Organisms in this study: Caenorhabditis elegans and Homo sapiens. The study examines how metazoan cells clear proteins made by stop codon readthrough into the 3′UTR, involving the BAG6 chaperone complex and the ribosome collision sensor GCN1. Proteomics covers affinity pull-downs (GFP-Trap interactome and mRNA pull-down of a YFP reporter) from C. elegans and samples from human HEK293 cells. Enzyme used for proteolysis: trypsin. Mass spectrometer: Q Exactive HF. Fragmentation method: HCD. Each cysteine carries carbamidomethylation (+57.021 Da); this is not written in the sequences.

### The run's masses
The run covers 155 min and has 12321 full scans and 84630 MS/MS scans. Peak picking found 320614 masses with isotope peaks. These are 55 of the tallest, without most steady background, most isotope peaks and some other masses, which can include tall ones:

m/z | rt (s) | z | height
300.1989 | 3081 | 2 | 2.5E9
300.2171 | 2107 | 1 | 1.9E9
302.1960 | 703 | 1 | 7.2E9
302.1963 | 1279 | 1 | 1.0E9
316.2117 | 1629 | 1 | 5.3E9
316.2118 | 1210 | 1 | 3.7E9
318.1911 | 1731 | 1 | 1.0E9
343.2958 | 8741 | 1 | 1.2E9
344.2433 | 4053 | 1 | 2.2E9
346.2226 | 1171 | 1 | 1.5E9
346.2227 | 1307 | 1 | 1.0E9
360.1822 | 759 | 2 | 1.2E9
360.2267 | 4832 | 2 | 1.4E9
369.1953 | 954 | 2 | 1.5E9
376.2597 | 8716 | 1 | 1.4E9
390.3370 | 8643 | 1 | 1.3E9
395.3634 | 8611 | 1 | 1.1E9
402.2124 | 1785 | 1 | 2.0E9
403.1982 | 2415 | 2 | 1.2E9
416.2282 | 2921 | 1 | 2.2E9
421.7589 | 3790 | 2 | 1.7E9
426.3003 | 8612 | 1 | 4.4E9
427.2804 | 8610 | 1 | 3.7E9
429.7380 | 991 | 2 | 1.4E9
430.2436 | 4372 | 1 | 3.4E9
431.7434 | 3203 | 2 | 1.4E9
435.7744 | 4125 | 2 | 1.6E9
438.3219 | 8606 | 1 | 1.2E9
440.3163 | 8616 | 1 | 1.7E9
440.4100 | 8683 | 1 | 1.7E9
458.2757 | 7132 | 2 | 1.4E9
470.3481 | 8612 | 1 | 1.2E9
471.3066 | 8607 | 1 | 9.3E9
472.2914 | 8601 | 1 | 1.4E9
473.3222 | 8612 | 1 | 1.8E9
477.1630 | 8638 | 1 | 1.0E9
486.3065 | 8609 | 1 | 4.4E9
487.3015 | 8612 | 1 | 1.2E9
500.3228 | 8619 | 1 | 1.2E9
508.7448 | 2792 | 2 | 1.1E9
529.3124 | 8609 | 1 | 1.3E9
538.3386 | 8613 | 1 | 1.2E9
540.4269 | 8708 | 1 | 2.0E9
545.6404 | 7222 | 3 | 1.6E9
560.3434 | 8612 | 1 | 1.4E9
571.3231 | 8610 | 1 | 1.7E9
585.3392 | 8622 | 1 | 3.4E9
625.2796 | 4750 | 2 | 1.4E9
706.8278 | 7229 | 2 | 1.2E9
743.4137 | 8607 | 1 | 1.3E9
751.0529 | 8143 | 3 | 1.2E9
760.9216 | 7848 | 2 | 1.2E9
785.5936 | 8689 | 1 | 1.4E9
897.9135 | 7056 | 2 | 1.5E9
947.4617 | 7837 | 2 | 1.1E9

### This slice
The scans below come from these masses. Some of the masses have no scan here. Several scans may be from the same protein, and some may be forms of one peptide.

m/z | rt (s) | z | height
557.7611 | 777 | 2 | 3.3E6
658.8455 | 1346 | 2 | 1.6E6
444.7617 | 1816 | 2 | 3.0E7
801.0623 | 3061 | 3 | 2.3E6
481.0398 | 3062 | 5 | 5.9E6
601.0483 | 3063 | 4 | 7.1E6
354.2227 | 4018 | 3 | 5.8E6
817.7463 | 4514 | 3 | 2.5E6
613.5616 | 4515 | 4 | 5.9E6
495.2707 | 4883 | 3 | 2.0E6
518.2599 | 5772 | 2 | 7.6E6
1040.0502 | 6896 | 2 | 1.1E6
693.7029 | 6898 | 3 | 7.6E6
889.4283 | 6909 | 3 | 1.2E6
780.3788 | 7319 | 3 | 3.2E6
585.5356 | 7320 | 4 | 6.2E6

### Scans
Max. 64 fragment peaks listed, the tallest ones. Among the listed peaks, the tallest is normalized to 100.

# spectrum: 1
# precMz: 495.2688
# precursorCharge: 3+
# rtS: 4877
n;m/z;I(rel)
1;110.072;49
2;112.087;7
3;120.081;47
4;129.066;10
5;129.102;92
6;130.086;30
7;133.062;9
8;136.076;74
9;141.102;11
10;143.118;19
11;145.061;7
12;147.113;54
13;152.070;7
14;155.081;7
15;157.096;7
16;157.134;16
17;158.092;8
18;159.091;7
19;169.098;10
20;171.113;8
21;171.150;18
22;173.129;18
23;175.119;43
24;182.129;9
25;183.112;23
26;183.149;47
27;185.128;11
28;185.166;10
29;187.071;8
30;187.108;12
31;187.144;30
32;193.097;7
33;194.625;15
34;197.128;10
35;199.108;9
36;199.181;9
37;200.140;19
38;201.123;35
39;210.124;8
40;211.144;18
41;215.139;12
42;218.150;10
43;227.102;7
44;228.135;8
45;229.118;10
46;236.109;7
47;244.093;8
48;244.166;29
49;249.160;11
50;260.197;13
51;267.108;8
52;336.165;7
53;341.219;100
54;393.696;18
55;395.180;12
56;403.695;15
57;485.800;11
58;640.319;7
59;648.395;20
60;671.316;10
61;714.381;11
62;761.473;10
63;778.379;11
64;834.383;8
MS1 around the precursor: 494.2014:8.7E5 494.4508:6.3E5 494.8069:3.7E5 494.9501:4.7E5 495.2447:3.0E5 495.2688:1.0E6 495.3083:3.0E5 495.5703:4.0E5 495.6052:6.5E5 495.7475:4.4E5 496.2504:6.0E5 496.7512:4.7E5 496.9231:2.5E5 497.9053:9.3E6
What it could be:
  LYEHQYVPLPPK, 0.85
  none of these, 0.15
Assigned peaks:
- y1, 147.113
- y2, 244.166
- y3, 341.219
- y3^2+, 171.113
- b5, 671.316
- b5^2+, 336.165
- b6, 834.383
- y1-H2O, 129.102
- y1-NH3, 130.086
- a2, 249.160
- H immonium, 110.072
- Y immonium, 136.076

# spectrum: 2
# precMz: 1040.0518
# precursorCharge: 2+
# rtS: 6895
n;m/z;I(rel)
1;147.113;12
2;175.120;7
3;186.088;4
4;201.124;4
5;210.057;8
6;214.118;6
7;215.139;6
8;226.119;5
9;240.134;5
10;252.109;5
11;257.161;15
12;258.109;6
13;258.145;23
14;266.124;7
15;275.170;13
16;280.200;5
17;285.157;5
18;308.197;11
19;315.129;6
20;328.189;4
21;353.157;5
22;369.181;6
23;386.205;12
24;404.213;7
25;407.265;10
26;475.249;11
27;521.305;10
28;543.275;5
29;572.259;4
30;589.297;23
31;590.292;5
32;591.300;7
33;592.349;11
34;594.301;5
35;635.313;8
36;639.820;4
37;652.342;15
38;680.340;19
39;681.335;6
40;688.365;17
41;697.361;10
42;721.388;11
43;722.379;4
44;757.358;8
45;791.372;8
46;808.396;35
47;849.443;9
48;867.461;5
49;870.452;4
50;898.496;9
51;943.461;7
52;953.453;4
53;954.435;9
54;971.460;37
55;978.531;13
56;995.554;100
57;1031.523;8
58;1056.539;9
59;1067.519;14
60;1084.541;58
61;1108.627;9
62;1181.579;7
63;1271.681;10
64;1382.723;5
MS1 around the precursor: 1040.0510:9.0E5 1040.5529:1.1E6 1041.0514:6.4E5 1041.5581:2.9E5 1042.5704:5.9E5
What it could be:
  VDLTNHQYLPPIVNAEQK, 0.99
Assigned peaks:
- y1, 147.113
- y2, 275.170
- y3, 404.213
- y4, 475.249
- y5, 589.297
- y6, 688.365
- y8, 898.496
- y9, 995.554
- y10, 1108.627
- y11, 1271.681
- b3, 328.189
- b5, 543.275
- b6, 680.340
- b7, 808.396
- b8, 971.460
- b9, 1084.541
- b10, 1181.579
- b10^2+, 591.300
- b11^2+, 639.820
- y2-H2O, 257.161
- y2-NH3, 258.145
- y3-H2O, 386.205
- y5-NH3, 572.259
- y9-NH3, 978.531
- y12-NH3, 1382.723
- y15-H2O^2+, 867.461
- b7-NH3, 791.372
- b8-H2O, 953.453
- b8-NH3, 954.435
- b9-NH3, 1067.519
- a6, 652.342
- a8, 943.461
- a9, 1056.539
- p-NH3^2+, 1031.523
- NA internal, 186.088
- VN internal, 214.118
- LT internal, 215.139
- NH internal, 252.109
- EQ internal, 258.109
- HQ internal, 266.124
- VNA internal, 285.157
- LPP internal, 308.197
- NAE internal, 315.129
- TNH internal, 353.157
- PPIV internal, 407.265
- PPIVN internal, 521.305
- PPIVNA internal, 592.349

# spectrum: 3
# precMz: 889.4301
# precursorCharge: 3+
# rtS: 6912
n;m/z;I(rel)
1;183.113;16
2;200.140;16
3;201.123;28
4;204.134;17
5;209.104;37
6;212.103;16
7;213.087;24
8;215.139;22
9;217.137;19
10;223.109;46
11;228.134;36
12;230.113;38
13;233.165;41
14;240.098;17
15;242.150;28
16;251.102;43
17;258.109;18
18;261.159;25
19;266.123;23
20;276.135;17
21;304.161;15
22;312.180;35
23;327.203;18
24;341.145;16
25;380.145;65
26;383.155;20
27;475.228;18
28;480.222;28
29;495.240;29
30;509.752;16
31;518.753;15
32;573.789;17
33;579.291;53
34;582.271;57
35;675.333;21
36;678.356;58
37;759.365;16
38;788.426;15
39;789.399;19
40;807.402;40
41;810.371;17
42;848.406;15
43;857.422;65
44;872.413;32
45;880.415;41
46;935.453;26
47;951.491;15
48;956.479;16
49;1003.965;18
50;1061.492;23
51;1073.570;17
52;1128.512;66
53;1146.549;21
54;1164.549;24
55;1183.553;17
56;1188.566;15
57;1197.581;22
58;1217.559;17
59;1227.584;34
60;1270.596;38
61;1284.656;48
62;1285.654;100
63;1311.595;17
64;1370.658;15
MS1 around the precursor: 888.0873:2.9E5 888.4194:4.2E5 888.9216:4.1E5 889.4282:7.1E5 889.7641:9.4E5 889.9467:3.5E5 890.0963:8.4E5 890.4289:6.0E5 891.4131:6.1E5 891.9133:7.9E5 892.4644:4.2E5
What it could be:
  HQDVVVEQTQFQVGDNFISSSSSK, 0.99
Assigned peaks:
- y5, 495.240
- y6, 582.271
- y9, 956.479
- y11, 1128.512
- y12, 1227.584
- b2, 266.123
- b4, 480.222
- b5, 579.291
- b6, 678.356
- b7, 807.402
- b8, 935.453
- b9^2+, 518.753
- b10, 1164.549
- y16-H2O^2+, 857.422
- b7-H2O, 789.399
- b9-H2O^2+, 509.752
- b10-H2O, 1146.549
- b10-H2O^2+, 573.789
Likely co-fragmented peptide: SYELPDGQVITVGNER (2+, m/z 888.94): b2 251.102, y2 304.161, b3 380.145, y4 475.228, y7 788.426, y12 1284.656

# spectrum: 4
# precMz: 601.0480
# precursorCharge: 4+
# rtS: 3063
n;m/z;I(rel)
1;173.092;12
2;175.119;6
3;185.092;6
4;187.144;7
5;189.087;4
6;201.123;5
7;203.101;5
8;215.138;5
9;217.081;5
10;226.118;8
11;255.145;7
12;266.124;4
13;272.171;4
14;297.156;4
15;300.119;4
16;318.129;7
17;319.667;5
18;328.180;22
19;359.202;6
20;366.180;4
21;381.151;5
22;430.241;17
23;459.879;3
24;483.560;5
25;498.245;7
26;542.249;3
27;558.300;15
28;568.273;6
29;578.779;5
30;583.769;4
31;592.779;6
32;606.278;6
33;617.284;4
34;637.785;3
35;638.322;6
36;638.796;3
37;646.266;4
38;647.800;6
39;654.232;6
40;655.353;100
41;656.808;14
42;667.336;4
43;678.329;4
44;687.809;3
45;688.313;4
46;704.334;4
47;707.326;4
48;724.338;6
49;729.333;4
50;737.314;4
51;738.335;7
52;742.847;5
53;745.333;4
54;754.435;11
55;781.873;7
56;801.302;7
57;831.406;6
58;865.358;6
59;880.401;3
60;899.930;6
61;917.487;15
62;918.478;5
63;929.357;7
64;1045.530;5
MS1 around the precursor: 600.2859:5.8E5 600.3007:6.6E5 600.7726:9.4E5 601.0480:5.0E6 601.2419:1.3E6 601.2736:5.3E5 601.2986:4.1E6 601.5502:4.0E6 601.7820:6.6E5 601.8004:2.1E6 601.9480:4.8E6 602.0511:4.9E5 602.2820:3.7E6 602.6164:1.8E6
What it could be:
  ATTTDIHVHQDHQYVPQASPR, 0.99
Assigned peaks:
- y1, 175.119
- y2, 272.171
- y3, 359.202
- y4, 430.241
- y5, 558.300
- y6, 655.353
- y6^2+, 328.180
- y8, 917.487
- y9, 1045.530
- y13^2+, 781.873
- y14^2+, 831.406
- y15^2+, 899.930
- b2, 173.092
- b13^2+, 742.847
- y2-NH3, 255.145
- y6-NH3, 638.322
- y6-NH3^2+, 319.667
- y12-H2O^2+, 704.334
- SP internal, 185.092
- TD-CO internal, 189.087
- TT internal, 203.101
- TD internal, 217.081
- PQ internal, 226.118
- HQ internal, 266.124
- PQA internal, 297.156
- TTD-H2O internal, 300.119
- TTD internal, 318.129
- DIH internal, 366.180
- HQD internal, 381.151

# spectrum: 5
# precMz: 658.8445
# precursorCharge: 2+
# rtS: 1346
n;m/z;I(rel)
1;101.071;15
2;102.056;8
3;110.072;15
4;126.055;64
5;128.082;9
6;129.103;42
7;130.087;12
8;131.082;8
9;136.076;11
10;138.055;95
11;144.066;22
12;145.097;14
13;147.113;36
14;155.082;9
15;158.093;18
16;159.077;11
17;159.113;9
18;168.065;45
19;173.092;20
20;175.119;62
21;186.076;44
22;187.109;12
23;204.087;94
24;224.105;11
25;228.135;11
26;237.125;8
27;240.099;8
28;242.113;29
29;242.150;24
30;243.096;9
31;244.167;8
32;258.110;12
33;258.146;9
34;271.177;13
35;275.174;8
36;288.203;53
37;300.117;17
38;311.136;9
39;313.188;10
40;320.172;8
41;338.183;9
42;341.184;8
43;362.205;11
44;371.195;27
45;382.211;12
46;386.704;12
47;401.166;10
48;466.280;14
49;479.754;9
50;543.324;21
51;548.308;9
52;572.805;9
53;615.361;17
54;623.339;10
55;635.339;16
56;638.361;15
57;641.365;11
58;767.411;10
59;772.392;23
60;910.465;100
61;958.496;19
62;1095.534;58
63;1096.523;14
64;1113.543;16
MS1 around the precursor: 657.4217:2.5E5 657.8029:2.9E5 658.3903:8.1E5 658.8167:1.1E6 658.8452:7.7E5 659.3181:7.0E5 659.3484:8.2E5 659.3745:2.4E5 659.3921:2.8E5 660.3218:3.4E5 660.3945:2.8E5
What it could be:
  ATSVSVHSSVSQK, 0.99
Assigned peaks:
- y1, 147.113
- y2, 275.174
- y3, 362.205
- y5, 548.308
- y6, 635.339
- y7, 772.392
- y7^2+, 386.704
- y9, 958.496
- y9^2+, 479.754
- y11^2+, 572.805
- b2, 173.092
- y1-H2O, 129.103
- y1-NH3, 130.087
- y2-NH3, 258.146
- b2-H2O, 155.082
- b3-H2O, 242.113
- b4-H2O, 341.184
- a2, 145.097
- Q immonium, 101.071
- H immonium, 110.072

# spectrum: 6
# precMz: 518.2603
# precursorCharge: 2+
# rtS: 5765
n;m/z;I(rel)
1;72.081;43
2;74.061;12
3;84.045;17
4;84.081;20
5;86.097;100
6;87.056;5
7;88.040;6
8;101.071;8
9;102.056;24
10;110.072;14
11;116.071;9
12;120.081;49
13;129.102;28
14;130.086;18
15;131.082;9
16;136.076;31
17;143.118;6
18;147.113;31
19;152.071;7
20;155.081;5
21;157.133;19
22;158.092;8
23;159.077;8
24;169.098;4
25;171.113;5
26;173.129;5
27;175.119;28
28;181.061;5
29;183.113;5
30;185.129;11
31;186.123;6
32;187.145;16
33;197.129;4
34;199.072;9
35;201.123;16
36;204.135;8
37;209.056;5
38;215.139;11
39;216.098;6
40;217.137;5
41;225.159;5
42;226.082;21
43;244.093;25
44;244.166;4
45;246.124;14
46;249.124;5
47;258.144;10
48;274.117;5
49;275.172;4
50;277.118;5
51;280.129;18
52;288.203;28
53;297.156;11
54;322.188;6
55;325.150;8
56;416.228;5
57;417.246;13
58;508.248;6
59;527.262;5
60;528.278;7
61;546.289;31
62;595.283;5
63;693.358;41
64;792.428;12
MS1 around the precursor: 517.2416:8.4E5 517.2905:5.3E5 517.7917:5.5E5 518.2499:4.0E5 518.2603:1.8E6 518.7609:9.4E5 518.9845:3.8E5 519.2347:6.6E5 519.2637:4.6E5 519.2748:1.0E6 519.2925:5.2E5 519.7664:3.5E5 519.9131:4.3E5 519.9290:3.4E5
What it could be:
  ENVFEELR, 0.99
Assigned peaks:
- y1, 175.119
- y2, 288.203
- y3, 417.246
- y4, 546.289
- y5, 693.358
- y6, 792.428
- b2, 244.093
- y1-NH3, 158.092
- y4-H2O, 528.278
- b2-H2O, 226.082
- b3-H2O, 325.150
- a1, 102.056
- a2, 216.098
- FE-CO internal, 249.124
- FE internal, 277.118
- V immonium, 72.081
- E-H2O immonium, 84.045
- L/I immonium, 86.097
- N immonium, 87.056
- F immonium, 120.081

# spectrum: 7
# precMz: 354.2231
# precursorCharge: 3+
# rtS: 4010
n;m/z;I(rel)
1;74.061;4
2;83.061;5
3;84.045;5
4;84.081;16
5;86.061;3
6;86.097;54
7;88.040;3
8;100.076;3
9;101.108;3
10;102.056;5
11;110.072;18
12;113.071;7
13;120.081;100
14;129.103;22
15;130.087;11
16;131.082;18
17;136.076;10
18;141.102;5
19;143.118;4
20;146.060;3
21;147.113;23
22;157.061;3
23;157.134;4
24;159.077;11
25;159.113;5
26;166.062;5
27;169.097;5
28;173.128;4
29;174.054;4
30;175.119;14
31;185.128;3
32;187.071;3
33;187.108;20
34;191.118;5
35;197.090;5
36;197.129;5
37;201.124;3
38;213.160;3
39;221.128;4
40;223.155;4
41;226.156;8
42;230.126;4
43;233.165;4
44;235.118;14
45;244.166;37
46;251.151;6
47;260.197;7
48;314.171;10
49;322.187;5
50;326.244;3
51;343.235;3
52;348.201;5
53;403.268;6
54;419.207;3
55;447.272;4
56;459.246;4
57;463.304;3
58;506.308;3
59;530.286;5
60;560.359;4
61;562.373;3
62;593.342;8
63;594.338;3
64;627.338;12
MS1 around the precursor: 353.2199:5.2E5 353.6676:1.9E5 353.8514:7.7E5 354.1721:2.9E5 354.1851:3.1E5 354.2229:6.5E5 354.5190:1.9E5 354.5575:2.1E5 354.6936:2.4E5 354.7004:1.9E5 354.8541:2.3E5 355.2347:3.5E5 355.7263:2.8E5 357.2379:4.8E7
What it could be:
  ASPHLVIVPK, 0.99
Assigned peaks:
- y1, 147.113
- y1^2+, 74.061
- y2, 244.166
- y3, 343.235
- y7^2+, 403.268
- b2, 159.077
- y1-H2O, 129.103
- y1-NH3, 130.087
- y2-H2O, 226.156
- a2, 131.082
- LVI internal, 326.244
- PHL internal, 348.201
- PHLV internal, 447.272
- HLVI internal, 463.304
- PHLVI internal, 560.359
- K-NH3 immonium, 84.081
- L/I immonium, 86.097
- K immonium, 101.108
- H immonium, 110.072

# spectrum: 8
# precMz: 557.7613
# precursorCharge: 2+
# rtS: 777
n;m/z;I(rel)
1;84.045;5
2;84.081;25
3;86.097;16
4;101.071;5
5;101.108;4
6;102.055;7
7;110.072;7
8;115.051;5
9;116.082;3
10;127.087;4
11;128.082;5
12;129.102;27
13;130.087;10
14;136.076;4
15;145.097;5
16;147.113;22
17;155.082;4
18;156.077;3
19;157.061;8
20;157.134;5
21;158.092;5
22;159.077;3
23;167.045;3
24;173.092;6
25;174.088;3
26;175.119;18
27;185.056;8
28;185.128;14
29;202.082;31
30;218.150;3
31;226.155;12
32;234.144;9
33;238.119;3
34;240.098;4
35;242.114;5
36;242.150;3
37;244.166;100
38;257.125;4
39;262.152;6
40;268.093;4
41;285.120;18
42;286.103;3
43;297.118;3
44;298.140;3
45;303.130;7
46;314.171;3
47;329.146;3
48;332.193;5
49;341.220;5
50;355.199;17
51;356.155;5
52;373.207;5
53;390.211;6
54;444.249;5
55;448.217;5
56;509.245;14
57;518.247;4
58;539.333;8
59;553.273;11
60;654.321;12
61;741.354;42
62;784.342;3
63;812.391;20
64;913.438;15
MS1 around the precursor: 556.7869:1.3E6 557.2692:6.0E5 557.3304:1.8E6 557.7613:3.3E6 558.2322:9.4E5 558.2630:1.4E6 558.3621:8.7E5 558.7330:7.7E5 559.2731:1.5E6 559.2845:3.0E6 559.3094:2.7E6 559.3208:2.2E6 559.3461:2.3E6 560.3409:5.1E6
What it could be:
  SNTASTYQSR, 0.99
Assigned peaks:
- y1, 175.119
- y2, 262.152
- y3, 390.211
- y4, 553.273
- y5, 654.321
- y6, 741.354
- y7, 812.391
- y8, 913.438
- b2, 202.082
- b3, 303.130
- y1-NH3, 158.092
- y8-H2O^2+, 448.217
- b2-NH3, 185.056
- b3-H2O, 285.120
- b3-NH3, 286.103
- b4-H2O, 356.155
- a2, 174.088
- Q-NH3 immonium, 84.045
- Q immonium, 101.071
- Y immonium, 136.076

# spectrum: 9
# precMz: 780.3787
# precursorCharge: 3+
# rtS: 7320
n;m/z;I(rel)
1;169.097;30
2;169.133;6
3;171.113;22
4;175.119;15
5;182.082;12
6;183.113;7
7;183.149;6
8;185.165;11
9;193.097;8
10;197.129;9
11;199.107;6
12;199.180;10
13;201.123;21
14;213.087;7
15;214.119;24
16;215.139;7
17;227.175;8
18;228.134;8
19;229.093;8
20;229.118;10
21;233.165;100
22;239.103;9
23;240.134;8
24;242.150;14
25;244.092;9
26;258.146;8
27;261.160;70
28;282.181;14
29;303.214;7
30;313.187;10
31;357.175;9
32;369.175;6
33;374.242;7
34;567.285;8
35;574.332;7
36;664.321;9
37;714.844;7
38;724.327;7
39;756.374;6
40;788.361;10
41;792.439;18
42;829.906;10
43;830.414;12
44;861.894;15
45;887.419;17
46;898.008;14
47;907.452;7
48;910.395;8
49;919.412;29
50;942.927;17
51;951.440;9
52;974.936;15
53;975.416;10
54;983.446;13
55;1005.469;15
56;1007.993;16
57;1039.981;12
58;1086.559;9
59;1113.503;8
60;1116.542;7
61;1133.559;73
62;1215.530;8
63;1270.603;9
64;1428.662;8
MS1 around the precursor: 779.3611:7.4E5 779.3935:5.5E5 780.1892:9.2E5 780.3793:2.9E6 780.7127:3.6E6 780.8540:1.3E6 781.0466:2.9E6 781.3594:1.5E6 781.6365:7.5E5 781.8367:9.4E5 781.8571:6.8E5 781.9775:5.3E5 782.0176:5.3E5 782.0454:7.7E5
What it could be:
  LFLQDFM[Oxidation]TGHPEDAFAAERK, 0.99
Assigned peaks:
- y2, 303.214
- y5, 574.332
- y7, 792.439
- y8, 907.452
- y10, 1133.559
- y10^2+, 567.285
- y11, 1270.603
- y12^2+, 664.321
- y13, 1428.662
- y13^2+, 714.844
- y14^2+, 788.361
- y15^2+, 861.894
- y16^2+, 919.412
- y17^2+, 983.446
- y18^2+, 1039.981
- y19^2+, 1113.503
- b2, 261.160
- b3, 374.242
- y10-NH3, 1116.542
- y17-CH4SO^2+, 951.440
- y17-NH3^2+, 974.936
- b16-NH3^2+, 910.395
- a2, 233.165
- LQ internal, 242.150
- QD internal, 244.092
- LQD internal, 357.175

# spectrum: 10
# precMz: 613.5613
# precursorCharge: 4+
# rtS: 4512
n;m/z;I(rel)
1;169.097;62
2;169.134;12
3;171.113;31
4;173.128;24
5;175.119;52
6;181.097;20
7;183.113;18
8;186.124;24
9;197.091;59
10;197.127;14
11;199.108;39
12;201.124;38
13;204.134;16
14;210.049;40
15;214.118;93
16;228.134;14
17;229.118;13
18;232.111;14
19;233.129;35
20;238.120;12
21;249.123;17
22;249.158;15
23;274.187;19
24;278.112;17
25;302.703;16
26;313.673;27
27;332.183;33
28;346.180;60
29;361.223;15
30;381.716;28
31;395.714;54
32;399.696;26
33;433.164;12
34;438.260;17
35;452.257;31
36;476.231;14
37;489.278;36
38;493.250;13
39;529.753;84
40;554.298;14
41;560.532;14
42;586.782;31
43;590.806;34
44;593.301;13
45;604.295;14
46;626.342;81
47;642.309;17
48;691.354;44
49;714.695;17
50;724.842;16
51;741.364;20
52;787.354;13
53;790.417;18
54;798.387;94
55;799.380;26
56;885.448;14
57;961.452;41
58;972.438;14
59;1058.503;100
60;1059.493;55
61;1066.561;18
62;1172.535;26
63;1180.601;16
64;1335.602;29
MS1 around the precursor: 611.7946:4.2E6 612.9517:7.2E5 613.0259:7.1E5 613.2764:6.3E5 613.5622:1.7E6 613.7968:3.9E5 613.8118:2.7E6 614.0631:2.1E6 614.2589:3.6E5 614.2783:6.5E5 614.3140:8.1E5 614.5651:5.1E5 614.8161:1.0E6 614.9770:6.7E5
What it could be:
  VNPTVQQHVIYNPYGDHQSVR, 0.99
Assigned peaks:
- y1, 175.119
- y2, 274.187
- y3, 361.223
- y4, 489.278
- y5, 626.342
- y5^2+, 313.673
- y6, 741.364
- y7, 798.387
- y7^2+, 399.696
- y8, 961.452
- y9, 1058.503
- y9^2+, 529.753
- y10, 1172.535
- y10^2+, 586.782
- y11, 1335.602
- y12^2+, 724.842
- b2, 214.118
- b2-NH3, 197.091
- a2, 186.124
- PT-CO internal, 171.113
- TV-CO internal, 173.128
- PT-H2O internal, 181.097
- TV-H2O internal, 183.113
- PT internal, 199.108
- TV internal, 201.124
- VQ internal, 228.134
- YN internal, 278.112
- VQQH internal, 493.250
- PTVQQH internal, 691.354

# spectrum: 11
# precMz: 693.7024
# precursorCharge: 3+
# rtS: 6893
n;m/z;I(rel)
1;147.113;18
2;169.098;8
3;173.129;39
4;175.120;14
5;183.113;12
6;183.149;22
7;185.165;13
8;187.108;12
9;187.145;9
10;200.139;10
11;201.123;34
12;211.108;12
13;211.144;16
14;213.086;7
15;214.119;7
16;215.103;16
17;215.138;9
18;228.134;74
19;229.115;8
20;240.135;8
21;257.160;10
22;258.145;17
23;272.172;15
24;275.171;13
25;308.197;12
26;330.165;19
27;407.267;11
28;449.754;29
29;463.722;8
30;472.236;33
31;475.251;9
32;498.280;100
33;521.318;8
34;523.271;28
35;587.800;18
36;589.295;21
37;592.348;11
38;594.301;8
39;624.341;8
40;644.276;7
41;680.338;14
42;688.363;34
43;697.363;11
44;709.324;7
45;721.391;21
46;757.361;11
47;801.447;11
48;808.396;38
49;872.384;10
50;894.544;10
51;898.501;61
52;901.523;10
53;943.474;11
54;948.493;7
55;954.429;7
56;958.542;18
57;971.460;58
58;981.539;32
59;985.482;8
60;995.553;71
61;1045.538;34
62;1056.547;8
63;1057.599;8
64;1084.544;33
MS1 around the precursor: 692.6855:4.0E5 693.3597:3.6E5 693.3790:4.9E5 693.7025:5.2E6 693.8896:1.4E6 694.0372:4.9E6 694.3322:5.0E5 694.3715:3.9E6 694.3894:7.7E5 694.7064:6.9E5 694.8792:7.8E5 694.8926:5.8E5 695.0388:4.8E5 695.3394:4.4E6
Same neutral mass as scan 2, at another charge and at about the same time. Recurring here: that scan's b9, y1, y2, y4, y5, y6, y8 and y9.
What it could be:
  VDLTNHQYLPPIVNAEQK, 0.99
Assigned peaks:
- y1, 147.113
- y2, 275.171
- y4, 475.251
- y5, 589.295
- y6, 688.363
- y7, 801.447
- y8, 898.501
- y8^2+, 449.754
- y9, 995.553
- y9^2+, 498.280
- b2, 215.103
- b6, 680.338
- b7, 808.396
- b8, 971.460
- b9, 1084.544
- y2-H2O, 257.160
- y2-NH3, 258.145
- b8-NH3, 954.429
- a2, 187.108
- a9, 1056.547
- LP-CO internal, 183.149
- LT-CO internal, 187.145
- LP internal, 211.144
- VN internal, 214.119
- LT internal, 215.138
- LPP internal, 308.197
- DLT internal, 330.165
- PPIV internal, 407.267
- PPIVNA internal, 592.348

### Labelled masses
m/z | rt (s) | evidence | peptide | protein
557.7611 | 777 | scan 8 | SNTASTYQSR | hpo-34
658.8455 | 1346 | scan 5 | ATSVSVHSSVSQK | hpo-34
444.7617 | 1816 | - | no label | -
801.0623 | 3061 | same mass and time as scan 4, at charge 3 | ATTTDIHVHQDHQYVPQASPR | hpo-34
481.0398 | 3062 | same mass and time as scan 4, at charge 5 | ATTTDIHVHQDHQYVPQASPR | hpo-34
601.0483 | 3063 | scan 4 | ATTTDIHVHQDHQYVPQASPR | hpo-34
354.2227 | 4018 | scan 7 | ASPHLVIVPK | isw-1
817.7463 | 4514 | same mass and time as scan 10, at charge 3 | VNPTVQQHVIYNPYGDHQSVR | hpo-34
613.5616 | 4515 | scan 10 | VNPTVQQHVIYNPYGDHQSVR | hpo-34
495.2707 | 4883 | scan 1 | LYEHQYVPLPPK | hpo-34
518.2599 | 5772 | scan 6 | ENVFEELR | isw-1
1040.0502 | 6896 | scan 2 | VDLTNHQYLPPIVNAEQK | hpo-34
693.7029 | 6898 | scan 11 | VDLTNHQYLPPIVNAEQK | hpo-34
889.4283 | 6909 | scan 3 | HQDVVVEQTQFQVGDNFISSSSSK | hpo-34
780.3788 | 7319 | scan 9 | LFLQDFM[Oxidation]TGHPEDAFAAERK | C07D8.6
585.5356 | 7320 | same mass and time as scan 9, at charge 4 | LFLQDFM[Oxidation]TGHPEDAFAAERK | C07D8.6

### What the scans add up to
- Scans 1, 2, 3, 4, 5, 8, 10 and 11: 7 peptides of ZM domain-containing protein (hpo-34, Q6A2D2). These scans cover residues 95-107, 387-396, 533-556, 1045-1062, 1067-1078, 1185-1205 and 1277-1297 of its 1453 residues.
- Scans 6 and 7: 2 peptides of Chromatin-remodeling complex ATPase chain isw-1 (isw-1, P41877). These scans cover residues 181-190 and 923-930 of its 1009 residues.